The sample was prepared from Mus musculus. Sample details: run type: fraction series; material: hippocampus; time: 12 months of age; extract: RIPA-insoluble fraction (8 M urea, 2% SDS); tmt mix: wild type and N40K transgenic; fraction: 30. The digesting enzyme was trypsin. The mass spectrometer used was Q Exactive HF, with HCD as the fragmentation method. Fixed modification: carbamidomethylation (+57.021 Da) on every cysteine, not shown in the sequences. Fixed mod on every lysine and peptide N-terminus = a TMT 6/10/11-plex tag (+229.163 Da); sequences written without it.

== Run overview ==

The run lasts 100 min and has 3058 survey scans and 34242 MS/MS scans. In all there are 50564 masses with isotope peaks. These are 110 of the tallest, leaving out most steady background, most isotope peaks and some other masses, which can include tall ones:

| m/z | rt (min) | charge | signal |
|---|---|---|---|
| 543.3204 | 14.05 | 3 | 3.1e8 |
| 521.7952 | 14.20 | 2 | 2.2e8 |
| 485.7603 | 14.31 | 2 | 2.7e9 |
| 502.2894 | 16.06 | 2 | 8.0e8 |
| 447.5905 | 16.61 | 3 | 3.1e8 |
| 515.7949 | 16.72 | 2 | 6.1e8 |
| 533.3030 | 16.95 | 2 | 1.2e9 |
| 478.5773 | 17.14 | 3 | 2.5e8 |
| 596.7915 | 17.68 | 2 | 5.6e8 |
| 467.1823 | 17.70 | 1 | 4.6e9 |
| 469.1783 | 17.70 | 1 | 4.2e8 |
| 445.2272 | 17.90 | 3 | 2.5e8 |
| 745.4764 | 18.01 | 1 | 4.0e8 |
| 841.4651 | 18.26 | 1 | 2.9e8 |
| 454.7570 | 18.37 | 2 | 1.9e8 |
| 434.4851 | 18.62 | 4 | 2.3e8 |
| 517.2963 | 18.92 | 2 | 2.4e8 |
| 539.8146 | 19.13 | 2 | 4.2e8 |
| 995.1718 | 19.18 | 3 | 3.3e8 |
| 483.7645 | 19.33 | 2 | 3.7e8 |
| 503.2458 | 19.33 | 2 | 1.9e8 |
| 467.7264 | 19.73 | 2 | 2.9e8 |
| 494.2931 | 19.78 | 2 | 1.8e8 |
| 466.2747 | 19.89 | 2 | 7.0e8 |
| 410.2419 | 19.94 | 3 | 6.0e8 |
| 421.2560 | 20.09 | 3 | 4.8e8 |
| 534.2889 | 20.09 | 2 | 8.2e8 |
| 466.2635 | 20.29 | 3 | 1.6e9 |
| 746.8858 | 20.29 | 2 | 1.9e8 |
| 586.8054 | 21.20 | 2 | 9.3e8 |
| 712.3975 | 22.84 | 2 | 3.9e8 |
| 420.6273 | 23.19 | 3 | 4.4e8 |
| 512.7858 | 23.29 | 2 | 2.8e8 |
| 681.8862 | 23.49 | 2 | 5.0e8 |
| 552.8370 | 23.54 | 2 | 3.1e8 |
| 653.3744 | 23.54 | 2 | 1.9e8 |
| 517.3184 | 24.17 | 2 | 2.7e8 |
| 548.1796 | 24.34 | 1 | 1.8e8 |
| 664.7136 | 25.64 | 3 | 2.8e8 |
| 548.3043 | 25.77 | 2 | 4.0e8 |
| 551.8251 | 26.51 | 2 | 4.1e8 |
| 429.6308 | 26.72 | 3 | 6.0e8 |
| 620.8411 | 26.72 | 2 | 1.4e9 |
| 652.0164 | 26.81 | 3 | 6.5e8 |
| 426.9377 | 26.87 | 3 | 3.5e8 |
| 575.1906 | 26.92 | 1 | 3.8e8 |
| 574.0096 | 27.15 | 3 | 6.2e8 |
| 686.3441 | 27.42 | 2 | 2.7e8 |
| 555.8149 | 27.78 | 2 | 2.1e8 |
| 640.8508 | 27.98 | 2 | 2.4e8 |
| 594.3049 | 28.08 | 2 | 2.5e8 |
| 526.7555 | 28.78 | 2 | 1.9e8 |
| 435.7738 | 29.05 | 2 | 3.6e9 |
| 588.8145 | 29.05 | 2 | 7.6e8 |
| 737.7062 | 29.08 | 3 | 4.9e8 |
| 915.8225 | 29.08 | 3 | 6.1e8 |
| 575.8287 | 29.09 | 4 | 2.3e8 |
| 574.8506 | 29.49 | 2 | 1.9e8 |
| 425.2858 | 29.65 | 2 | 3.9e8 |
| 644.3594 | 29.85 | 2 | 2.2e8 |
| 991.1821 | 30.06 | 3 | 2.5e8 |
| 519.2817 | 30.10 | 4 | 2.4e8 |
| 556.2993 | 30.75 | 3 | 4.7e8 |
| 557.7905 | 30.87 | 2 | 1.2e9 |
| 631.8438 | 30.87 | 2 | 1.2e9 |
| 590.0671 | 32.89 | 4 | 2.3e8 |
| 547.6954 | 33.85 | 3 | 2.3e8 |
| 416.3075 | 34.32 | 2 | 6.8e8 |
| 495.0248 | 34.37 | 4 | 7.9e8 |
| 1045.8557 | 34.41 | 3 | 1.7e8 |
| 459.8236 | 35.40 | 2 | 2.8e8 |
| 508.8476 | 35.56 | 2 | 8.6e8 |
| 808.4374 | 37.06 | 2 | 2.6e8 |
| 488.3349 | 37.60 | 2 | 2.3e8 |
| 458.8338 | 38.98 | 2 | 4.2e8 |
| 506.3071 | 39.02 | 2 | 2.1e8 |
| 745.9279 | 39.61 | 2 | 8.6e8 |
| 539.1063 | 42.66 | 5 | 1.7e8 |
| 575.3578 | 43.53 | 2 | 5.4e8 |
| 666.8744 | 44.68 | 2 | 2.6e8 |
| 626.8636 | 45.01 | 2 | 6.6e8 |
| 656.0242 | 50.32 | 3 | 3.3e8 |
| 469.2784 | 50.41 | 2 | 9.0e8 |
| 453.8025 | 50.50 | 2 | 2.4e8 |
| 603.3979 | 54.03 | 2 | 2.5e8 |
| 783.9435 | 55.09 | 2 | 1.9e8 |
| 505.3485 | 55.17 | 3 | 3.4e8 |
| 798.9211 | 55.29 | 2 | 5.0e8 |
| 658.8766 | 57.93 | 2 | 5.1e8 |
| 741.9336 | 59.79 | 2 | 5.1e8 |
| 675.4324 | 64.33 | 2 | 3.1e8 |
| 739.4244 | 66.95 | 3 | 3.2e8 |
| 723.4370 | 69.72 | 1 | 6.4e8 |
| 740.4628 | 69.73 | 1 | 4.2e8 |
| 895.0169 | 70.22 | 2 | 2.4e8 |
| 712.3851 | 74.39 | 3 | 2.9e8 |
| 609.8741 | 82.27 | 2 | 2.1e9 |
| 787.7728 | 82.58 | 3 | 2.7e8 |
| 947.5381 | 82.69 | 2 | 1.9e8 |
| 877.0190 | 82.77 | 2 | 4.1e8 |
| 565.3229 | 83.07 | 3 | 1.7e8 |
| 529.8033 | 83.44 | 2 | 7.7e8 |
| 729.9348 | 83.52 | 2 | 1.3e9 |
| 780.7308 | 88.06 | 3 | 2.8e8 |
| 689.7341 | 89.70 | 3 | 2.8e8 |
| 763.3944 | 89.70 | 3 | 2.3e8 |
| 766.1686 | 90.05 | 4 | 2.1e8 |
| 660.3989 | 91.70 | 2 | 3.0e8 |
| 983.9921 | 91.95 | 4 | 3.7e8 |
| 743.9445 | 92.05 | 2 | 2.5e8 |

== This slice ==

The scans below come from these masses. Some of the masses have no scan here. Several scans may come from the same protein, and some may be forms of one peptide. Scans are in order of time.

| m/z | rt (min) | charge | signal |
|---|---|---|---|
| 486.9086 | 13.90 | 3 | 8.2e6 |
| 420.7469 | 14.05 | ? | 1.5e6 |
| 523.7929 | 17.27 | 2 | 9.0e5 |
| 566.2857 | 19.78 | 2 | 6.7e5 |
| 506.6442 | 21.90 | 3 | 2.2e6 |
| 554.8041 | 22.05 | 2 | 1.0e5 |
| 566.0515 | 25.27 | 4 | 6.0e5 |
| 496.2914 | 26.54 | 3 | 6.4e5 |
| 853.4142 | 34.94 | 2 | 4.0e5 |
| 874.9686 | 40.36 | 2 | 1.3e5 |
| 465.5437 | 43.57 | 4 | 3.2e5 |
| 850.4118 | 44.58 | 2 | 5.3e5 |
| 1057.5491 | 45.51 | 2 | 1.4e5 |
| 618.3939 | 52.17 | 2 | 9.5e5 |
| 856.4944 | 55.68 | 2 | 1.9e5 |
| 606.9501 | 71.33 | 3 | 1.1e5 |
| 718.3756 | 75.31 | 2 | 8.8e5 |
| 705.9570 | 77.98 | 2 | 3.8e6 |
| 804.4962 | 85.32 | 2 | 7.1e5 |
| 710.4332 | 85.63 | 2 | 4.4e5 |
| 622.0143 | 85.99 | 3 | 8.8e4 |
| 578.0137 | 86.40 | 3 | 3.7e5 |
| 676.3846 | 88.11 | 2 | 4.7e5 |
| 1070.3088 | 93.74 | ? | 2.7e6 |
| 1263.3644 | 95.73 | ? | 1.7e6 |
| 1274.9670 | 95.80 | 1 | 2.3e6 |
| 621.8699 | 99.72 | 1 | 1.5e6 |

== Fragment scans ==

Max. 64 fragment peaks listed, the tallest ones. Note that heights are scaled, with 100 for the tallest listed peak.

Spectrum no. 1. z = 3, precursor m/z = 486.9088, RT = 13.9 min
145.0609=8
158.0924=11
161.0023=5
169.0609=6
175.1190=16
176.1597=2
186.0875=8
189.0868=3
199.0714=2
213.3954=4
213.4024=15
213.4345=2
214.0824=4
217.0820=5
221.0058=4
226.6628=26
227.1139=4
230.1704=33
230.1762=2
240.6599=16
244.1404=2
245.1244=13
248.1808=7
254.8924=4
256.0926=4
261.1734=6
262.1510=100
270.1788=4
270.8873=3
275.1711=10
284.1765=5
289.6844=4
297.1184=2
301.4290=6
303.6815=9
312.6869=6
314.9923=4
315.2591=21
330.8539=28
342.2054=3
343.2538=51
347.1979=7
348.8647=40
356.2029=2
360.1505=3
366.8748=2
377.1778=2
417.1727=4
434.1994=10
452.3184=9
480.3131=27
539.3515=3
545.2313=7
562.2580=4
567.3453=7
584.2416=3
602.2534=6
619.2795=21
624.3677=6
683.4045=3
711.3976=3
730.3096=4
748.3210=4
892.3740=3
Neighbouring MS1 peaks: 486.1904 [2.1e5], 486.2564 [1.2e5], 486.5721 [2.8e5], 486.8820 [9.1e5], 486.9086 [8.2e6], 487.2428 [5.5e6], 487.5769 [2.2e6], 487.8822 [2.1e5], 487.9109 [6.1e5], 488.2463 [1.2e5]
Fragment assignments:
mz,ion
175.1190,y1
262.1510,y2
377.1778,y3
434.1994,y4
562.2580,y5
619.2795,y6
748.3210,y7
892.3740,y9
343.2538,b1
480.3131,b2
240.6599,b2^2+
567.3453,b3
284.1765,b3^2+
624.3677,b4
312.6869,b4^2+
711.3976,b5
356.2029,b5^2+
158.0924,y1-17
244.1404,y2-18
245.1244,y2-17
360.1505,y3-17
417.1727,y4-17
545.2313,y5-17
602.2534,y6-17
730.3096,y7-18
275.1711,b3-18^2+
303.6815,b4-18^2+
347.1979,b5-18^2+
315.2591,a1
452.3184,a2
539.3515,a3
683.4045,a5
145.0609,int(SG)
186.0875,int(GQ)
189.0868,int(SE-28)
199.0714,int(SE-18)
217.0820,int(SE)
230.1704,tag ion
Candidate peptides:
#1 LHSGSEGQGDSR | high

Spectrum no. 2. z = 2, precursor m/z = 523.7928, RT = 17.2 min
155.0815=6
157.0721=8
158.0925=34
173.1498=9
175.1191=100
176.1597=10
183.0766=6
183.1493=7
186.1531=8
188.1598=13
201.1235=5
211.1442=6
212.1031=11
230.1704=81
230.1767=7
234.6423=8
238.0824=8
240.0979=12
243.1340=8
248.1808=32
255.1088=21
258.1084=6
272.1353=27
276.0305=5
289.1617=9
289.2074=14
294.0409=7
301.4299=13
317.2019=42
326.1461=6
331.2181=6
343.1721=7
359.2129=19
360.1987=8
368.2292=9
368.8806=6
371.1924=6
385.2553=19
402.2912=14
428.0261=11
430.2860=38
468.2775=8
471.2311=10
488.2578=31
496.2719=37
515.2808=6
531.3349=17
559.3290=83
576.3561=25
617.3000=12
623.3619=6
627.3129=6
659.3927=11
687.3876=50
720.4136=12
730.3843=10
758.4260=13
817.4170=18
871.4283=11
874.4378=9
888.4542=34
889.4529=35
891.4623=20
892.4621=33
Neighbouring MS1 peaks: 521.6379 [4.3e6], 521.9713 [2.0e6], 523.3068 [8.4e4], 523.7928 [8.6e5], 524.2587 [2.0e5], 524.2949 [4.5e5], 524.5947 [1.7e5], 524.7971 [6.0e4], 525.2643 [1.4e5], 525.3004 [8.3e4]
Fragment assignments:
mz,ion
175.1191,y1
289.1617,y2
360.1987,y3
488.2578,y4
617.3000,y5
730.3843,y6
317.2019,b1
430.2860,b2
559.3290,b3
687.3876,b4
758.4260,b5
158.0925,y1-17
272.1353,y2-17
343.1721,y3-17
471.2311,y4-17
289.2074,a1
402.2912,a2
531.3349,a3
659.3927,a4
515.2808,prec-17^2+
240.0979,int(EQ-18)
243.1340,int(LE)
258.1084,int(EQ)
371.1924,int(LEQ)
230.1704,tag ion
Candidate peptides:
#1 SLEQANR | high

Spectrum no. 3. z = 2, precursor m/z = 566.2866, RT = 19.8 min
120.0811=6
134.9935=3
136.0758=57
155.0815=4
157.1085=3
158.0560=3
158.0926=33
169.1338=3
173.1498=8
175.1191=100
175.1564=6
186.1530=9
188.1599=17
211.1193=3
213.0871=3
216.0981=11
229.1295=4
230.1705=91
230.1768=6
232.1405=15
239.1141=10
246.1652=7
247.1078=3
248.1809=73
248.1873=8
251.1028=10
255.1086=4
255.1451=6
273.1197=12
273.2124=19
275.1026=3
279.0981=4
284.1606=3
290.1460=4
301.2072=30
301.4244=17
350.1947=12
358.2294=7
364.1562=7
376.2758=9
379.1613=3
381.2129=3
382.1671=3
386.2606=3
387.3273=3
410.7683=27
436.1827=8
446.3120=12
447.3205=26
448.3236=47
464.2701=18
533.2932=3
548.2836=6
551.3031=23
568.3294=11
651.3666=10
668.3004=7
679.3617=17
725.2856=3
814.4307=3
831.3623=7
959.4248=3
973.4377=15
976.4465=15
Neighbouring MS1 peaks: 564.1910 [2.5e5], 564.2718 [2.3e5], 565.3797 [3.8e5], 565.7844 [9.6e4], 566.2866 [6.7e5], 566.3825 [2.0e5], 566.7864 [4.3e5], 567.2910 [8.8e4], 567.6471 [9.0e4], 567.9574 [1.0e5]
Fragment assignments:
mz,ion
175.1191,y1
290.1460,y2
668.3004,y5
831.3623,y6
301.2072,b1
464.2701,b2
551.3031,b3
679.3617,b4
157.1085,y1-18
158.0926,y1-17
273.1197,y2-17
436.1827,y3-17
533.2932,b3-18
273.2124,a1
651.3666,a4
379.1613,int(YSQ)
136.0758,imm. Y
230.1705,tag ion
Candidate peptides:
#1 AYSQYDR | high

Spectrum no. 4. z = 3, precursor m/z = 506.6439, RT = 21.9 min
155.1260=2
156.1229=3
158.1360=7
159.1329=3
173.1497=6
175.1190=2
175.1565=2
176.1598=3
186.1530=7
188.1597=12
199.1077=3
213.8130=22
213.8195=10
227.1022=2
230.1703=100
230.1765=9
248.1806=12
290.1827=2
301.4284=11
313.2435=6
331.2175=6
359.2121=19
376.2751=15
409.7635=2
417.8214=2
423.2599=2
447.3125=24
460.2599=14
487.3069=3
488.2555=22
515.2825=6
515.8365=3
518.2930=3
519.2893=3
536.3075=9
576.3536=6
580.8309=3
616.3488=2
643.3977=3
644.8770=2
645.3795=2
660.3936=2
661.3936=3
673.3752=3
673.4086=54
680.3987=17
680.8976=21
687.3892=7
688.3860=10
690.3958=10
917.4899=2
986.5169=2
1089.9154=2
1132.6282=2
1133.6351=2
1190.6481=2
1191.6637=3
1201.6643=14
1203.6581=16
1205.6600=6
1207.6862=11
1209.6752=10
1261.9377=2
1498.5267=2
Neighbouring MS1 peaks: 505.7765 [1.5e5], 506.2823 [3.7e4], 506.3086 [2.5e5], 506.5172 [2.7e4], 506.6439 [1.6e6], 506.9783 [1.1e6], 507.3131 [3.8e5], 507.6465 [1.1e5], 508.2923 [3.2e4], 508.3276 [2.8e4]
Fragment assignments:
mz,ion
376.2751,y1
447.3125,y2
576.3536,y3
673.4086,y4
515.8365,y5^2+
359.2121,b1
488.2555,b2
423.2599,b3^2+
536.3075,b5^2+
331.2175,a1
460.2599,a2
230.1703,tag ion
Candidate peptides:
#1 EEKPEAK | high

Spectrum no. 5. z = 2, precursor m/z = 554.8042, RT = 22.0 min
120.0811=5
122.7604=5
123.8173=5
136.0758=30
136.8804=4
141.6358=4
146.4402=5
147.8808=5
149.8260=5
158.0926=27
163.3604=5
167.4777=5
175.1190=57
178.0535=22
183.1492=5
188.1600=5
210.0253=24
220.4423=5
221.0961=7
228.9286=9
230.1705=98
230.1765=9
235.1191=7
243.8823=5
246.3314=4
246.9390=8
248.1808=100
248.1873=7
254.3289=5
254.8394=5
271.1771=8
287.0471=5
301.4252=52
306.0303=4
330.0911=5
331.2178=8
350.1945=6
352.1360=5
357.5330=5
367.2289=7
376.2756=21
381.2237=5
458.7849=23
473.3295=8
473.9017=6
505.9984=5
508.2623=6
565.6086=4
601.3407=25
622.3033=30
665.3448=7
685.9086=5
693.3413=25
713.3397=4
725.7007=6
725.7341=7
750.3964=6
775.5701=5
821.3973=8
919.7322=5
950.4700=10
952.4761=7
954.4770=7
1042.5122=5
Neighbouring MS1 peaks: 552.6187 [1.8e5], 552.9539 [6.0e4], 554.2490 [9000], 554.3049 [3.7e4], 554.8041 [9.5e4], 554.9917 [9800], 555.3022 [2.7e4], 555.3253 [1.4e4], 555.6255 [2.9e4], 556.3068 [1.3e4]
Fragment assignments:
mz,ion
175.1190,y1
601.3407,y5
508.2623,b2
622.3033,b3
693.3413,b4
821.3973,b5
158.0926,y1-17
271.1771,y2-17
665.3448,a4
136.0758,imm. Y
230.1705,tag ion
Candidate peptides:
#1 YDNAQLR | medium

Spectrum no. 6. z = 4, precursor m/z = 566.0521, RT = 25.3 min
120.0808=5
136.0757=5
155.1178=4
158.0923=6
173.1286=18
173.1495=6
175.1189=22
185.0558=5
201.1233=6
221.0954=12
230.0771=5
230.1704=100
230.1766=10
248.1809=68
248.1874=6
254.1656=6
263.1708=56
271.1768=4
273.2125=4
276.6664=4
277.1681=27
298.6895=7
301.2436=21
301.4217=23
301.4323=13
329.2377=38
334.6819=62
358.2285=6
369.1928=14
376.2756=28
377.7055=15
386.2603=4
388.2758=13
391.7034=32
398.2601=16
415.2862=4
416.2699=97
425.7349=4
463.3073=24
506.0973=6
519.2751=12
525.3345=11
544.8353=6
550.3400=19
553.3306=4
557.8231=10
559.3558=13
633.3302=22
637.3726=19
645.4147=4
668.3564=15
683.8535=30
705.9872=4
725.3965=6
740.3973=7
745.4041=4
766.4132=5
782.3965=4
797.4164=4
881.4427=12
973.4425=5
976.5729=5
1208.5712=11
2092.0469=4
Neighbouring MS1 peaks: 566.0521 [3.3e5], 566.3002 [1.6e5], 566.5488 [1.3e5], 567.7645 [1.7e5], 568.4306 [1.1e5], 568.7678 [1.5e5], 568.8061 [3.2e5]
Fragment assignments:
mz,ion
376.2756,y1
463.3073,y2
550.3400,y3
637.3726,y4
766.4132,y5
881.4427,y6
519.2751,y7^2+
633.3302,y9^2+
683.8535,y10^2+
740.3973,y11^2+
797.4164,y12^2+
329.2377,b1
416.2699,b2
553.3306,b3
277.1681,b3^2+
668.3564,b4
334.6819,b4^2+
782.3965,b5
391.7034,b5^2+
398.2601,b2-18
301.2436,a1
388.2758,a2
525.3345,a3
173.1286,int(TV-28)
201.1233,int(TV)
230.0771,int(DN)
230.1704,tag ion
Candidate peptides:
#1 VSHDNLTVERDESSSK | high

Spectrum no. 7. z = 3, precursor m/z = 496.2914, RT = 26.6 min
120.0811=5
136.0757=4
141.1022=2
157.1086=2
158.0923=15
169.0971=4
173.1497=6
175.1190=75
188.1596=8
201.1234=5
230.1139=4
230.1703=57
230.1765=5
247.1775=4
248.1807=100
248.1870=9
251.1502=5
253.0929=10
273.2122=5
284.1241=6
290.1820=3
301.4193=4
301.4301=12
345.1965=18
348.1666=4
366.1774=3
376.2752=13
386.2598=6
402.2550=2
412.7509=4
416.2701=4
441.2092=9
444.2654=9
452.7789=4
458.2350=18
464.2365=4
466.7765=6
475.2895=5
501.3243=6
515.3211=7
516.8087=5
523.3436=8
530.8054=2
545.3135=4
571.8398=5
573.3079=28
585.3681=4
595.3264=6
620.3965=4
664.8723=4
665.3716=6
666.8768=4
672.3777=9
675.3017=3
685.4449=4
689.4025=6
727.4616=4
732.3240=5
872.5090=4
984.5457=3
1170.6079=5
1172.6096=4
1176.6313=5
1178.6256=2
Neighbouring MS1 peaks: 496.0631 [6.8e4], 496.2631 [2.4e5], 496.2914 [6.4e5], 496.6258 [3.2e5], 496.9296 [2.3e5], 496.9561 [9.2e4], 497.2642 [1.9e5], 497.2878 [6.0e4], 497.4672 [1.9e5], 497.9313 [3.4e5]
Fragment assignments:
mz,ion
175.1190,y1
458.2350,y4
571.8398,y8^2+
345.1965,b1
444.2654,b2
573.3079,b3
672.3777,b4
515.3211,b5^2+
157.1086,y1-18
158.0923,y1-17
441.2092,y4-17
416.2701,a2
545.3135,a3
284.1241,int(PAD)
685.4449,int(VEVK)
230.1703,tag ion
Candidate peptides:
#1 DVEVKPADR | high

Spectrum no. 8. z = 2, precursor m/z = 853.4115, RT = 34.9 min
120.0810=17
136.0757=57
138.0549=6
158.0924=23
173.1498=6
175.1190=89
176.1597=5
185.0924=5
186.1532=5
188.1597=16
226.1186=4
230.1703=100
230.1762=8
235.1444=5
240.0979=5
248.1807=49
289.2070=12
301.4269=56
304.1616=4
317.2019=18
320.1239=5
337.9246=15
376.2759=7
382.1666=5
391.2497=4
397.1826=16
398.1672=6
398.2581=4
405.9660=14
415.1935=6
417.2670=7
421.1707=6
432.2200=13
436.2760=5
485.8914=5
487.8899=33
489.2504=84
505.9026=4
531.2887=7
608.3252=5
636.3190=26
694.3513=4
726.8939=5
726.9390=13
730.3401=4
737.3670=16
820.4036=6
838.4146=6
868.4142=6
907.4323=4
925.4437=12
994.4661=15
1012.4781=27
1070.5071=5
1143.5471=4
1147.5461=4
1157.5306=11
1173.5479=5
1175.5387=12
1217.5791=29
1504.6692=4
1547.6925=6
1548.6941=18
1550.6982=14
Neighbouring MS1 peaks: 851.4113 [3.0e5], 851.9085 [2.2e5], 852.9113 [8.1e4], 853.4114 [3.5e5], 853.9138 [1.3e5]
Fragment assignments:
mz,ion
175.1190,y1
304.1616,y2
432.2200,y3
531.2887,y4
694.3513,y5
868.4142,y7
1070.5071,y9
1217.5791,y10
317.2019,b1
489.2504,b3
636.3190,b4
737.3670,b5
838.4146,b6
925.4437,b7
1012.4781,b8
1175.5387,b9
158.0924,y1-17
415.1935,y3-17
820.4036,b6-18
907.4323,b7-18
994.4661,b8-18
1157.5306,b9-18
289.2070,a1
608.3252,a4
1147.5461,a9
320.1239,int(GDF)
421.1707,int(GDFT)
120.0810,imm. F
136.0757,imm. Y
230.1703,tag ion
Candidate peptides:
#1 SGDFTTSSYVQER | fairly high

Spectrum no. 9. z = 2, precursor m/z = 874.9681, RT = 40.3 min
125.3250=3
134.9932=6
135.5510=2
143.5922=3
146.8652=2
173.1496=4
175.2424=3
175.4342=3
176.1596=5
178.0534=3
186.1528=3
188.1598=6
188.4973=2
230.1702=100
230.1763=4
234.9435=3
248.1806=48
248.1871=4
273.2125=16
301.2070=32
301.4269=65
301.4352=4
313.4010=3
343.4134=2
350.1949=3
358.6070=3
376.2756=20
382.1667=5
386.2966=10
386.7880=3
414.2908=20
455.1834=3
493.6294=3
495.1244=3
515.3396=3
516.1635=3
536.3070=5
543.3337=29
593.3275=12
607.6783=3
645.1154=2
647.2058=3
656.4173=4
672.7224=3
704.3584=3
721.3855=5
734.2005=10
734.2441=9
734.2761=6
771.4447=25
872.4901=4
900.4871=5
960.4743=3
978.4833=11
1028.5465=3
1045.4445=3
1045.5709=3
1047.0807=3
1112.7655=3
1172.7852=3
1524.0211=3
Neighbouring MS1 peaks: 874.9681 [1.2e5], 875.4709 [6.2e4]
Fragment assignments:
mz,ion
376.2756,y1
536.3070,y2
593.3275,y3
721.3855,y4
978.4833,y6
301.2070,b1
414.2908,b2
543.3337,b3
656.4173,b4
771.4447,b5
900.4871,b6
1028.5465,b7
704.3584,y4-17
960.4743,y6-18
273.2125,a1
386.2966,a2
515.3396,a3
872.4901,a6
230.1702,tag ion
Candidate peptides:
#1 AIEIDEQQGCK | high

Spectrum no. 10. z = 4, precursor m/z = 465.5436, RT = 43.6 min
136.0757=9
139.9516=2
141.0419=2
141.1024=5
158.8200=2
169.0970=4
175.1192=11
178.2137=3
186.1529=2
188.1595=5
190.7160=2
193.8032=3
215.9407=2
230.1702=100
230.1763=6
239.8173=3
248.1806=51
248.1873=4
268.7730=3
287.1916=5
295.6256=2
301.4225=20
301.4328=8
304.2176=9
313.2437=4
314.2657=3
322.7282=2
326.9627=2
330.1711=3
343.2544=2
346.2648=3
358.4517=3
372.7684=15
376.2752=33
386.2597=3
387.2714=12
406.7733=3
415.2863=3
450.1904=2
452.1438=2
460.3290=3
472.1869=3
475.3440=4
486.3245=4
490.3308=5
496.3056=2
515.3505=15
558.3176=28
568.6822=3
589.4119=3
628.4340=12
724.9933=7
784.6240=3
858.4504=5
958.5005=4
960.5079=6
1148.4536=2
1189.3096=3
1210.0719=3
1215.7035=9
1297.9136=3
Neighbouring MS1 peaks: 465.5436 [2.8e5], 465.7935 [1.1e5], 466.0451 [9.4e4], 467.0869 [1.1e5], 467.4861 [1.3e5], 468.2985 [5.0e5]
Fragment assignments:
mz,ion
376.2752,y1
372.7684,y4^2+
1215.7035,y9
287.1916,b1
322.7282,b2^2+
406.7733,b4^2+
558.3176,b7^2+
515.3505,y2-17
628.4340,y3-17
472.1869,int(PAMGD)
230.1702,tag ion
Candidate peptides:
#1 GKPAMGDVLRK | high

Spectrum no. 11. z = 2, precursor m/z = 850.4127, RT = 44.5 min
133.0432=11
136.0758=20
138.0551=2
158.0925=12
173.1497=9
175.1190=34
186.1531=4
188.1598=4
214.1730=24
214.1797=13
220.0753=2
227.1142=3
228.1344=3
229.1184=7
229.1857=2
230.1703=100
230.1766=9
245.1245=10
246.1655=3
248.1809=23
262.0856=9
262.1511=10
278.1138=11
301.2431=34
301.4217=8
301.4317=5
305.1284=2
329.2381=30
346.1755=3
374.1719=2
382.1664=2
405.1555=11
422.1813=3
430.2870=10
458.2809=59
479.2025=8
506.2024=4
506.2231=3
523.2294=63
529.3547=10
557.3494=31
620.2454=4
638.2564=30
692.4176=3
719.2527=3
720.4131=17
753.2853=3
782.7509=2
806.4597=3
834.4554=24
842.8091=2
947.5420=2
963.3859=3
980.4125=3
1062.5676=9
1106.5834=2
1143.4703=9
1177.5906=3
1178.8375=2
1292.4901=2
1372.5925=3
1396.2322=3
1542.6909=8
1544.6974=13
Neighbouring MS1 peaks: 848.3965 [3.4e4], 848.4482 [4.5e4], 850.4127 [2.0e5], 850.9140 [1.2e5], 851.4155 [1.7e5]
Fragment assignments:
mz,ion
175.1190,y1
262.1511,y2
422.1813,y3
523.2294,y4
638.2564,y5
753.2853,y6
980.4125,y8
1143.4703,y9
329.2381,b1
458.2809,b2
557.3494,b3
720.4131,b4
834.4554,b5
947.5420,b6
1062.5676,b7
1177.5906,b8
158.0925,y1-17
245.1245,y2-17
405.1555,y3-17
506.2024,y4-17
620.2454,y5-18
963.3859,y8-17
301.2431,a1
430.2870,a2
529.3547,a3
692.4176,a4
806.4597,a5
228.1344,int(NI)
229.1184,int(EV)
262.0856,int(TC)
278.1138,int(YN)
506.2231,int(EVYN)
133.0432,imm. C(cam)
136.0758,imm. Y
230.1703,tag ion
Candidate peptides:
#1 VEVYNIDDTCSR | high

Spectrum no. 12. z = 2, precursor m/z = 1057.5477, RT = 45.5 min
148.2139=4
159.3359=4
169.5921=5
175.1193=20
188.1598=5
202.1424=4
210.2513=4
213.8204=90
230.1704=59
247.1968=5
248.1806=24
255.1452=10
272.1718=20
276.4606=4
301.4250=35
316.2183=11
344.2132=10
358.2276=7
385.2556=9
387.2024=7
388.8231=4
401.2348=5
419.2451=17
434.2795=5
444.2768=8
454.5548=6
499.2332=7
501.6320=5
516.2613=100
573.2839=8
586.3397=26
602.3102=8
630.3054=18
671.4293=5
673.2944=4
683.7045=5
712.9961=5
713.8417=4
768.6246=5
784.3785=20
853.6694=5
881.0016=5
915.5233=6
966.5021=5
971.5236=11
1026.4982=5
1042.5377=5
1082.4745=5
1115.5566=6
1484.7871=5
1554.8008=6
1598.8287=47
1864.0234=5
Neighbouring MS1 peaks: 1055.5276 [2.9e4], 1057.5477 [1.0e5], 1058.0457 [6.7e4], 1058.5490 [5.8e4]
Fragment assignments:
mz,ion
175.1193,y1
272.1718,y2
385.2556,y3
971.5236,y10
1484.7871,y15
1598.8287,y17
344.2132,b1
401.2348,b2
516.2613,b3
573.2839,b4
630.3054,b5
784.3785,b7
255.1452,y2-17
499.2332,b3-17
316.2183,a1
602.3102,a5
230.1704,tag ion
Candidate peptides:
#1 NGN[Deamidated]GGPGPYVGQAGTATLPR | high

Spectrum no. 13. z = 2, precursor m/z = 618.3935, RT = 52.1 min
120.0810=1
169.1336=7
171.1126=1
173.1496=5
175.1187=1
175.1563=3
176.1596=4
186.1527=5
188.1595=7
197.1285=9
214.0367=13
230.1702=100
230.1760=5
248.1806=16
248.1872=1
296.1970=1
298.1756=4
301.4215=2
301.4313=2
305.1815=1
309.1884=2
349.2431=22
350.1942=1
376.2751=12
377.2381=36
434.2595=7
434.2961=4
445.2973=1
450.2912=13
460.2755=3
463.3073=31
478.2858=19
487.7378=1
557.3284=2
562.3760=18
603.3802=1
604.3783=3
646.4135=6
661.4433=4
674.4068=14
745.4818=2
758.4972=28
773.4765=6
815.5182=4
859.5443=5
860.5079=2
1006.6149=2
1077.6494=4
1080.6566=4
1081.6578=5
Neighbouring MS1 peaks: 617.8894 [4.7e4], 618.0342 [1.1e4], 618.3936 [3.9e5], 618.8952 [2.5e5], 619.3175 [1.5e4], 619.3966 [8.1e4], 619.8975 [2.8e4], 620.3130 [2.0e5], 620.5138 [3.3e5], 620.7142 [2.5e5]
Fragment assignments:
mz,ion
376.2751,y1
463.3073,y2
562.3760,y3
661.4433,y4
758.4972,y5
859.5443,y6
377.2381,b1
478.2858,b2
674.4068,b4
773.4765,b5
860.5079,b6
445.2973,y2-18
460.2755,b2-18
557.3284,b3-18
349.2431,a1
450.2912,a2
646.4135,a4
745.4818,a5
169.1336,int(PV-28)
197.1285,int(PV)
296.1970,int(PVV)
298.1756,int(TPV)
120.0810,imm. F
230.1702,tag ion
Candidate peptides:
#1 FTPVVSK | high

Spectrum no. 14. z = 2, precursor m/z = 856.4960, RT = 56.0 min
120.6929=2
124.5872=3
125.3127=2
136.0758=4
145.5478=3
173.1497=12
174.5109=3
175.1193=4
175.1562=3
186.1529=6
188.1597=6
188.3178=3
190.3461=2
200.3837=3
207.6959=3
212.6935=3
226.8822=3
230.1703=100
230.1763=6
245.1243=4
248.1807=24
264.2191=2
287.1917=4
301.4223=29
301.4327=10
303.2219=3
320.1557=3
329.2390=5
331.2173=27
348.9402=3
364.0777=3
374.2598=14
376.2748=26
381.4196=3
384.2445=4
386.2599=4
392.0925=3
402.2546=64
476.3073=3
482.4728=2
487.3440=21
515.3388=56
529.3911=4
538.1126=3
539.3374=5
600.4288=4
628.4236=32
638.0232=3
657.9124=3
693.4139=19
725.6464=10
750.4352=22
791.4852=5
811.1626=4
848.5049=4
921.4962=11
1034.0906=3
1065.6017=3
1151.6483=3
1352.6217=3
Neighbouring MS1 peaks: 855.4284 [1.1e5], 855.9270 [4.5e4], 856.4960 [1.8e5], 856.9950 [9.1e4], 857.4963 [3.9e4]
Fragment assignments:
mz,ion
376.2748,y1
539.3374,y2
693.4139,y4
750.4352,y5
921.4962,y7
331.2173,b1
402.2546,b2
515.3388,b3
628.4236,b4
791.4852,b5
848.5049,b6
384.2445,b2-18
303.2219,a1
374.2598,a2
487.3440,a3
600.4288,a4
136.0758,imm. Y
230.1703,tag ion
Candidate peptides:
#1 TAILYGNGPGYK | high

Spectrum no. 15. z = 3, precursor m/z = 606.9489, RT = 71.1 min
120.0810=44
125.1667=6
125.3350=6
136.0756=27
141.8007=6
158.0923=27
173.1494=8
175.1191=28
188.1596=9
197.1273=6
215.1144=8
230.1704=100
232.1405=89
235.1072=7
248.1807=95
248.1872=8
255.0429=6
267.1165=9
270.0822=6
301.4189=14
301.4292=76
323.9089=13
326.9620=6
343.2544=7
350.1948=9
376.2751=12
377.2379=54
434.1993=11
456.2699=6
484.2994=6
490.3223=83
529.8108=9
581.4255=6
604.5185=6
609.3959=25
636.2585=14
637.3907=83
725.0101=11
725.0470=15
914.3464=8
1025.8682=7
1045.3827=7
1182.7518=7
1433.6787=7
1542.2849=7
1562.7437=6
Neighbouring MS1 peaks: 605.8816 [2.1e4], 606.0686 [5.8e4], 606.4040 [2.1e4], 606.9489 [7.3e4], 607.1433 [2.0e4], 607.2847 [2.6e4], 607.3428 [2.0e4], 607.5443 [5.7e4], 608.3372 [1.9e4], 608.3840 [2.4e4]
Fragment assignments:
mz,ion
175.1191,y1
232.1405,y2
434.1993,y4
636.2585,y6
914.3464,y8
1045.3827,y9
377.2379,b1
490.3223,b2
637.3907,b3
158.0923,y1-17
215.1144,y2-17
609.3959,a3
120.0810,imm. F
136.0756,imm. Y
230.1704,tag ion
Candidate peptides:
#1 FLFHMYDSDSDGR | high

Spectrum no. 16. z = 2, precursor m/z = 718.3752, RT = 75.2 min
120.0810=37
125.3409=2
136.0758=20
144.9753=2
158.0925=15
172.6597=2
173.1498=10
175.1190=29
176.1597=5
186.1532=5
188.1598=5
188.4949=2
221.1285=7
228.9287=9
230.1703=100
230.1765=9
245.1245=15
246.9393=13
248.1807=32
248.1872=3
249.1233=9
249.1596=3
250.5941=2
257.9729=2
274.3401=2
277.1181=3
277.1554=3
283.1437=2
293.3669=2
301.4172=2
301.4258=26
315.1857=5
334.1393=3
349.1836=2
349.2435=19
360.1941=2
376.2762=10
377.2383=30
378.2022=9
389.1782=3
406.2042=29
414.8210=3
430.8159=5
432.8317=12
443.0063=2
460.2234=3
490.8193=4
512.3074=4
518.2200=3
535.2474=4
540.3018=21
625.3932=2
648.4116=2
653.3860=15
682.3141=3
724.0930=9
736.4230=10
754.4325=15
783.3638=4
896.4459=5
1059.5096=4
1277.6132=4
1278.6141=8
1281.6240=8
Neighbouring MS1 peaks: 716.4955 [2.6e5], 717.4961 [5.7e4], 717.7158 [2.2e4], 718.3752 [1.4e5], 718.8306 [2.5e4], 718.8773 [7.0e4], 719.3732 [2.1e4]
Fragment assignments:
mz,ion
175.1190,y1
349.1836,y3
406.2042,y4
535.2474,y5
682.3141,y6
783.3638,y7
896.4459,y8
1059.5096,y9
377.2383,b1
540.3018,b2
653.3860,b3
754.4325,b4
158.0925,y1-17
245.1245,y2-17
389.1782,y4-17
518.2200,y5-17
736.4230,b4-18
349.2435,a1
512.3074,a2
625.3932,a3
221.1285,int(TF-28)
249.1233,int(TF)
249.1596,int(YL-28)
277.1181,int(FE)
277.1554,int(YL)
334.1393,int(FEG)
360.1941,int(YLT-18)
378.2022,int(YLT)
120.0810,imm. F
136.0758,imm. Y
230.1703,tag ion
Candidate peptides:
#1 FYLTFEGSSR | high

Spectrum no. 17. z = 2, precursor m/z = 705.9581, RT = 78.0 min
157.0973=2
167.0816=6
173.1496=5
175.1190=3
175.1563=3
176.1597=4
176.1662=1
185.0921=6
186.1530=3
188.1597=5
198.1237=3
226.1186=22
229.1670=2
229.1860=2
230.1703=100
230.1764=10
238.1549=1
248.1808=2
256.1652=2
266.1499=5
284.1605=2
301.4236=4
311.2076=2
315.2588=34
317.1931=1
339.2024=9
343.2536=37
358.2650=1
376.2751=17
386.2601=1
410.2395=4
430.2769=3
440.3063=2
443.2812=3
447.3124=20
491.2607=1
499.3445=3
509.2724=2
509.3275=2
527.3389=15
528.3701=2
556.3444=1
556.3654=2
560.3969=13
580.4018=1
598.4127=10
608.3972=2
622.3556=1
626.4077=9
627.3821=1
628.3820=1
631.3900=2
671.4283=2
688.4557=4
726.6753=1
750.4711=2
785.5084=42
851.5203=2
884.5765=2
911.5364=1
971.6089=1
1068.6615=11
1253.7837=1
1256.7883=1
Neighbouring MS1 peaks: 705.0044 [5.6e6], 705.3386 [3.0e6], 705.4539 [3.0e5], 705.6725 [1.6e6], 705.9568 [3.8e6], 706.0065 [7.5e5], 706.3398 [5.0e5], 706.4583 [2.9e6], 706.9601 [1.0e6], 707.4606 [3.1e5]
Fragment assignments:
mz,ion
376.2751,y1
447.3124,y2
560.3969,y3
688.4557,y4
785.5084,y5
884.5765,y6
971.6089,y7
1068.6615,y8
343.2536,b1
440.3063,b2
527.3389,b3
626.4077,b4
851.5203,b6
358.2650,y1-18
671.4283,y4-17
509.3275,b3-18
608.3972,b4-18
315.2588,a1
499.3445,a3
598.4127,a4
157.0973,int(PS-28)
167.0816,int(PS-18)
185.0921,int(PS)
198.1237,int(PQ-28)
226.1186,int(PQ)
266.1499,int(PSV-18)
284.1605,int(PSV)
339.2024,int(PQI)
410.2395,int(PQIA)
509.2724,int(PSVPQ)
622.3556,int(PSVPQI)
230.1703,tag ion
Candidate peptides:
#1 LPSVPQIAK | high

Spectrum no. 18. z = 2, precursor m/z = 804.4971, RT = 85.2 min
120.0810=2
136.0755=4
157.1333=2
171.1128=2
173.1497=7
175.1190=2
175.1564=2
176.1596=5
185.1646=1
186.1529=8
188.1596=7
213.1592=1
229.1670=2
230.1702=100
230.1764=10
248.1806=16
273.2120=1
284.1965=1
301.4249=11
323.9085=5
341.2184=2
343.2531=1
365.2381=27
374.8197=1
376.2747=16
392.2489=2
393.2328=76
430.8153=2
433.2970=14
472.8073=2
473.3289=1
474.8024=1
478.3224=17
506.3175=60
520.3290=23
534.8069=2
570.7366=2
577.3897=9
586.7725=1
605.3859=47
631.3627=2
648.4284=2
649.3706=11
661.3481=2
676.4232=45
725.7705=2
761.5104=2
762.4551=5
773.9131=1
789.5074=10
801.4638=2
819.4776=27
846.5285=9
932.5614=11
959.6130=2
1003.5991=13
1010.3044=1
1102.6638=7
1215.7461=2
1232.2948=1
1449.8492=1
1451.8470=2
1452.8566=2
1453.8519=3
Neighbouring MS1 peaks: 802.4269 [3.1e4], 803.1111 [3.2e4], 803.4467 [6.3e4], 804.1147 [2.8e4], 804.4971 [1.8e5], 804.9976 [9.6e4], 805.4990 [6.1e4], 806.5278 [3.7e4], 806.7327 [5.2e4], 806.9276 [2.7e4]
Fragment assignments:
mz,ion
376.2747,y1
433.2970,y2
520.3290,y3
649.3706,y4
762.4551,y5
819.4776,y6
932.5614,y7
1003.5991,y8
1102.6638,y9
1215.7461,y10
393.2328,b1
506.3175,b2
605.3859,b3
676.4232,b4
789.5074,b5
846.5285,b6
959.6130,b7
631.3627,y4-18
801.4638,y6-18
365.2381,a1
478.3224,a2
577.3897,a3
648.4284,a4
761.5104,a5
171.1128,int(VA)
185.1646,int(IV-28)
213.1592,int(IV)
284.1965,int(IVA)
341.2184,int(VAIG)
136.0755,imm. Y
230.1702,tag ion
Candidate peptides:
#1 YIVAIGLESGK | high

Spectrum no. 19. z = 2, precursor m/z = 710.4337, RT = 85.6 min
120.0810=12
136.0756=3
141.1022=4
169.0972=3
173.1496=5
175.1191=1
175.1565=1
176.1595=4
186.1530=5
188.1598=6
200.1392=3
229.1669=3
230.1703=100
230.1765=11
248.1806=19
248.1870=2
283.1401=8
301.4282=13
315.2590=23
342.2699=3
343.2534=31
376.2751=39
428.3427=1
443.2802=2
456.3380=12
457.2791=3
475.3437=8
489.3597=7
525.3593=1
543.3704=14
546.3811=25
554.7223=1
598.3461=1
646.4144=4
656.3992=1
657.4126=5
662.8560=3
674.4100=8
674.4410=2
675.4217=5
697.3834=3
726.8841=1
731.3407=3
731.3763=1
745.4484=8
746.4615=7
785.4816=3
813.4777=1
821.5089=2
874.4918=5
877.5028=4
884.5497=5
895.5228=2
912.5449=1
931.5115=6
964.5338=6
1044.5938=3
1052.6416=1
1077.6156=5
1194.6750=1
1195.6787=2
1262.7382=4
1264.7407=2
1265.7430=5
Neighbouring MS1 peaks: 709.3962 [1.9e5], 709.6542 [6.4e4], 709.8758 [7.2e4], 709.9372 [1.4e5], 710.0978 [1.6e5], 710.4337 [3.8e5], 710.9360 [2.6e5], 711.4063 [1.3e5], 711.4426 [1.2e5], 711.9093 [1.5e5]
Fragment assignments:
mz,ion
376.2751,y1
489.3597,y2
546.3811,y3
675.4217,y4
746.4615,y5
877.5028,y6
964.5338,y7
1077.6156,y8
343.2534,b1
456.3380,b2
543.3704,b3
674.4100,b4
745.4484,b5
874.4918,b6
931.5115,b7
1044.5938,b8
657.4126,y4-18
525.3593,b3-18
656.3992,b4-18
315.2590,a1
428.3427,a2
646.4144,a4
230.1703,tag ion
Candidate peptides:
#1 ILSMAEGIK | high

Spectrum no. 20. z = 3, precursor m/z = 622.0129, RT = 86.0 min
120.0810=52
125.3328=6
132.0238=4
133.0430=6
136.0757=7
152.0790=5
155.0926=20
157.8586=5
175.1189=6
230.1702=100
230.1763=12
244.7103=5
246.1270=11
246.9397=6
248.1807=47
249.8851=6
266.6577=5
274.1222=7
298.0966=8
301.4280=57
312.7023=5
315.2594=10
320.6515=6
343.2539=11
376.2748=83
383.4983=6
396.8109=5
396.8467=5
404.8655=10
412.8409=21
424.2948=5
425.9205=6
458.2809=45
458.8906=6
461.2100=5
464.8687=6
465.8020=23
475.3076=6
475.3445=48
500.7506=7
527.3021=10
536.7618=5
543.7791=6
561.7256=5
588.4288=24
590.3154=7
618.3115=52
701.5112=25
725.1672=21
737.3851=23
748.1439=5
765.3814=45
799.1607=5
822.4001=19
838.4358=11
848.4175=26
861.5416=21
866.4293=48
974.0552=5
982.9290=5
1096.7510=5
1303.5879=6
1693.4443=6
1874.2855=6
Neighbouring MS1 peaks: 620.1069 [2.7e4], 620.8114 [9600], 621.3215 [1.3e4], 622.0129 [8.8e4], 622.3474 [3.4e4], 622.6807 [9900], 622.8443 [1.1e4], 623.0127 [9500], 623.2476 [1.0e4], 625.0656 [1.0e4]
Fragment assignments:
mz,ion
376.2748,y1
475.3445,y2
588.4288,y3
701.5112,y4
861.5416,y5
343.2539,b1
458.2809,b2
618.3115,b3
765.3814,b4
866.4293,b5
848.4175,b5-18
315.2594,a1
590.3154,a3
737.3851,a4
838.4358,a5
246.1270,int(CL-28)
274.1222,int(CL)
298.0966,int(HC)
120.0810,imm. F
133.0430,imm. C(cam)
230.1702,tag ion
Candidate peptides:
#1 LDCFTHCLIVK | high

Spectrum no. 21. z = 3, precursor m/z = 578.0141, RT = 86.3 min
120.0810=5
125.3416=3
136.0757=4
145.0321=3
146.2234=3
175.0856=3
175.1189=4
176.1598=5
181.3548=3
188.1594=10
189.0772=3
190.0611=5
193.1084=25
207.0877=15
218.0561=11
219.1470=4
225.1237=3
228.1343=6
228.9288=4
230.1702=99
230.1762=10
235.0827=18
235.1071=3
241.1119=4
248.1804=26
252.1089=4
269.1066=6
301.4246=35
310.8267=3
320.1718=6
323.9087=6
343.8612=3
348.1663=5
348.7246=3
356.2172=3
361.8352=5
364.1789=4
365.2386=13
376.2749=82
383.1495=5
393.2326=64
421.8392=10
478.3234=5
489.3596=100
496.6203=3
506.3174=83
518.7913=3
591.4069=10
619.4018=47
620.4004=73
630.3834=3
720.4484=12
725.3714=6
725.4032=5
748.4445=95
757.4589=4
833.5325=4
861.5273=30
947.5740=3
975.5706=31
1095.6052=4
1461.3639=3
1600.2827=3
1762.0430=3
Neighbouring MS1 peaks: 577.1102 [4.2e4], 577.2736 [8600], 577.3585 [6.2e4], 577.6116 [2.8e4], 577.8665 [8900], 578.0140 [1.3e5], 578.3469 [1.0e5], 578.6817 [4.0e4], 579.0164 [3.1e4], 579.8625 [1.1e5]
Fragment assignments:
mz,ion
376.2749,y1
489.3596,y2
620.4004,y3
757.4589,y4
393.2326,b1
506.3174,b2
619.4018,b3
748.4445,b4
861.5273,b5
975.5706,b6
1095.6052,b7-17
365.2386,a1
478.3234,a2
591.4069,a3
720.4484,a4
833.5325,a5
947.5740,a6
228.1343,int(LN)
241.1119,int(HM-28)
252.1089,int(NH)
269.1066,int(HM)
356.2172,int(IIE)
383.1495,int(NHM)
136.0757,imm. Y
230.1702,tag ion
Candidate peptides:
#1 YIIELNHMIK | high

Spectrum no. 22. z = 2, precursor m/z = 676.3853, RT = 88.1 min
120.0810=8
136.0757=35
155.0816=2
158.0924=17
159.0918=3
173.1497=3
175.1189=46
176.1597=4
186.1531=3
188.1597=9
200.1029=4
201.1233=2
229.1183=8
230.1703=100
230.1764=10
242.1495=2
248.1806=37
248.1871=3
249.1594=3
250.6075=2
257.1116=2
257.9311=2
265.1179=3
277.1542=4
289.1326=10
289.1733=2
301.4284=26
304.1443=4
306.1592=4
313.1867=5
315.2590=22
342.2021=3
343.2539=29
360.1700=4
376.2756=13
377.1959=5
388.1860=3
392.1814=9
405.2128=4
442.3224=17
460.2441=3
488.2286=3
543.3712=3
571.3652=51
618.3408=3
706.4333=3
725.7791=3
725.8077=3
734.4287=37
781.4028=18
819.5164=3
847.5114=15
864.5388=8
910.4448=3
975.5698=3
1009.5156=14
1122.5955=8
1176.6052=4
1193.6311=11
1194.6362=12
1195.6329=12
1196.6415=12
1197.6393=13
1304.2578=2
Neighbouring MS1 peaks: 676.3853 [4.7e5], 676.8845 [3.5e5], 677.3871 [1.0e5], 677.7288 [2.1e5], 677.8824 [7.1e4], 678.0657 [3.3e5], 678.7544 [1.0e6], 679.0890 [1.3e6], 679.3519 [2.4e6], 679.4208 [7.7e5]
Fragment assignments:
mz,ion
175.1189,y1
306.1592,y2
377.1959,y3
618.3408,y5
781.4028,y6
910.4448,y7
1009.5156,y8
343.2539,b1
442.3224,b2
571.3652,b3
734.4287,b4
847.5114,b5
975.5698,b6
158.0924,y1-17
289.1326,y2-17
360.1700,y3-17
488.2286,y4-17
315.2590,a1
543.3712,a3
706.4333,a4
819.5164,a5
200.1029,int(QA)
201.1233,int(VE-28)
229.1183,int(VE)
242.1495,int(LQ)
249.1594,int(YL-28)
277.1542,int(YL)
313.1867,int(LQA)
392.1814,int(VEY)
405.2128,int(YLQ)
136.0757,imm. Y
230.1703,tag ion
Candidate peptides:
#1 LVEYLQAMR | high

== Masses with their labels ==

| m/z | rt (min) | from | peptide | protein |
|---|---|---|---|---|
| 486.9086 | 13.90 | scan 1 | LHSGSEGQGDSR | Rap1gap2 |
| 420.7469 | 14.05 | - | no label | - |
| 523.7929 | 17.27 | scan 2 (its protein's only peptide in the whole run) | SLEQANR | Tfe3 (rests on one peptide) |
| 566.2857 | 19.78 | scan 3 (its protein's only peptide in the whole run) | AYSQYDR | Angpt1 (rests on one peptide) |
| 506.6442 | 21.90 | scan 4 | EEKPEAK | Hdac1 |
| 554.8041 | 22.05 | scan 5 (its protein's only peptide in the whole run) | YDNAQLR (uncertain) | Mettl8 (or a close relative), if the peptide is right (rests on one peptide) |
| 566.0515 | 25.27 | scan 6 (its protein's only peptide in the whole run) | VSHDNLTVERDESSSK | Mid1 (rests on one peptide) |
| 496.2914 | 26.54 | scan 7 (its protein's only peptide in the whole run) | DVEVKPADR | Man1b1 (rests on one peptide) |
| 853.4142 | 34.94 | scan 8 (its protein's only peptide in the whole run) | SGDFTTSSYVQER | Marchf7 (rests on one peptide) |
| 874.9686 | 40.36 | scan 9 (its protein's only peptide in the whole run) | AIEIDEQQGCK | Fgfr1op2 (rests on one peptide) |
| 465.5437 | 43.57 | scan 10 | GKPAMGDVLRK | Nufip2 |
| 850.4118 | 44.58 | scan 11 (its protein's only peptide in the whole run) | VEVYNIDDTCSR | Tekt4 (rests on one peptide) |
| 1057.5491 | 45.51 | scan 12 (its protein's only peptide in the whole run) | NGN[Deamidated]GGPGPYVGQAGTATLPR | Ctnnd1 (rests on one peptide) |
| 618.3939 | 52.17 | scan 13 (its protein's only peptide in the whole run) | FTPVVSK | Zyx (rests on one peptide) |
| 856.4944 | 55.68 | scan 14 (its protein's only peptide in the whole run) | TAILYGNGPGYK | Alpl (rests on one peptide) |
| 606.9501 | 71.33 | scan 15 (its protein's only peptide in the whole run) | FLFHMYDSDSDGR | Tesc (rests on one peptide) |
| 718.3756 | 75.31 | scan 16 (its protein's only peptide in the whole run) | FYLTFEGSSR | Sgip1 (or a close relative) (rests on one peptide) |
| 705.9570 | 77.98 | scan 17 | LPSVPQIAK | Rap1gap2 |
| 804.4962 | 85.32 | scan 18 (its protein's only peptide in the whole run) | YIVAIGLESGK | Elp2 (rests on one peptide) |
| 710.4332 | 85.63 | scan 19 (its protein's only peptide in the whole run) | ILSMAEGIK | Cdkn2aip (rests on one peptide) |
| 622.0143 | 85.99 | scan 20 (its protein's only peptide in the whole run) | LDCFTHCLIVK | Ubr5 (rests on one peptide) |
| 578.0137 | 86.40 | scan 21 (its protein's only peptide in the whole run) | YIIELNHMIK | Ypel3 (rests on one peptide) |
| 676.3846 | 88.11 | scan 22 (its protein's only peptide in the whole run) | LVEYLQAMR | Tubgcp5 (rests on one peptide) |
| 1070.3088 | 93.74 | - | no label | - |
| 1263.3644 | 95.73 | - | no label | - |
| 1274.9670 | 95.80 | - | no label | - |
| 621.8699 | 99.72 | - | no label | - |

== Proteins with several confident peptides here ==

- Scans 1 and 17: 2 peptides of Rap1 GTPase-activating protein 2 (Rap1gap2, Q5SVL6). These scans cover residues 198-206 and 551-562 of its 712 residues.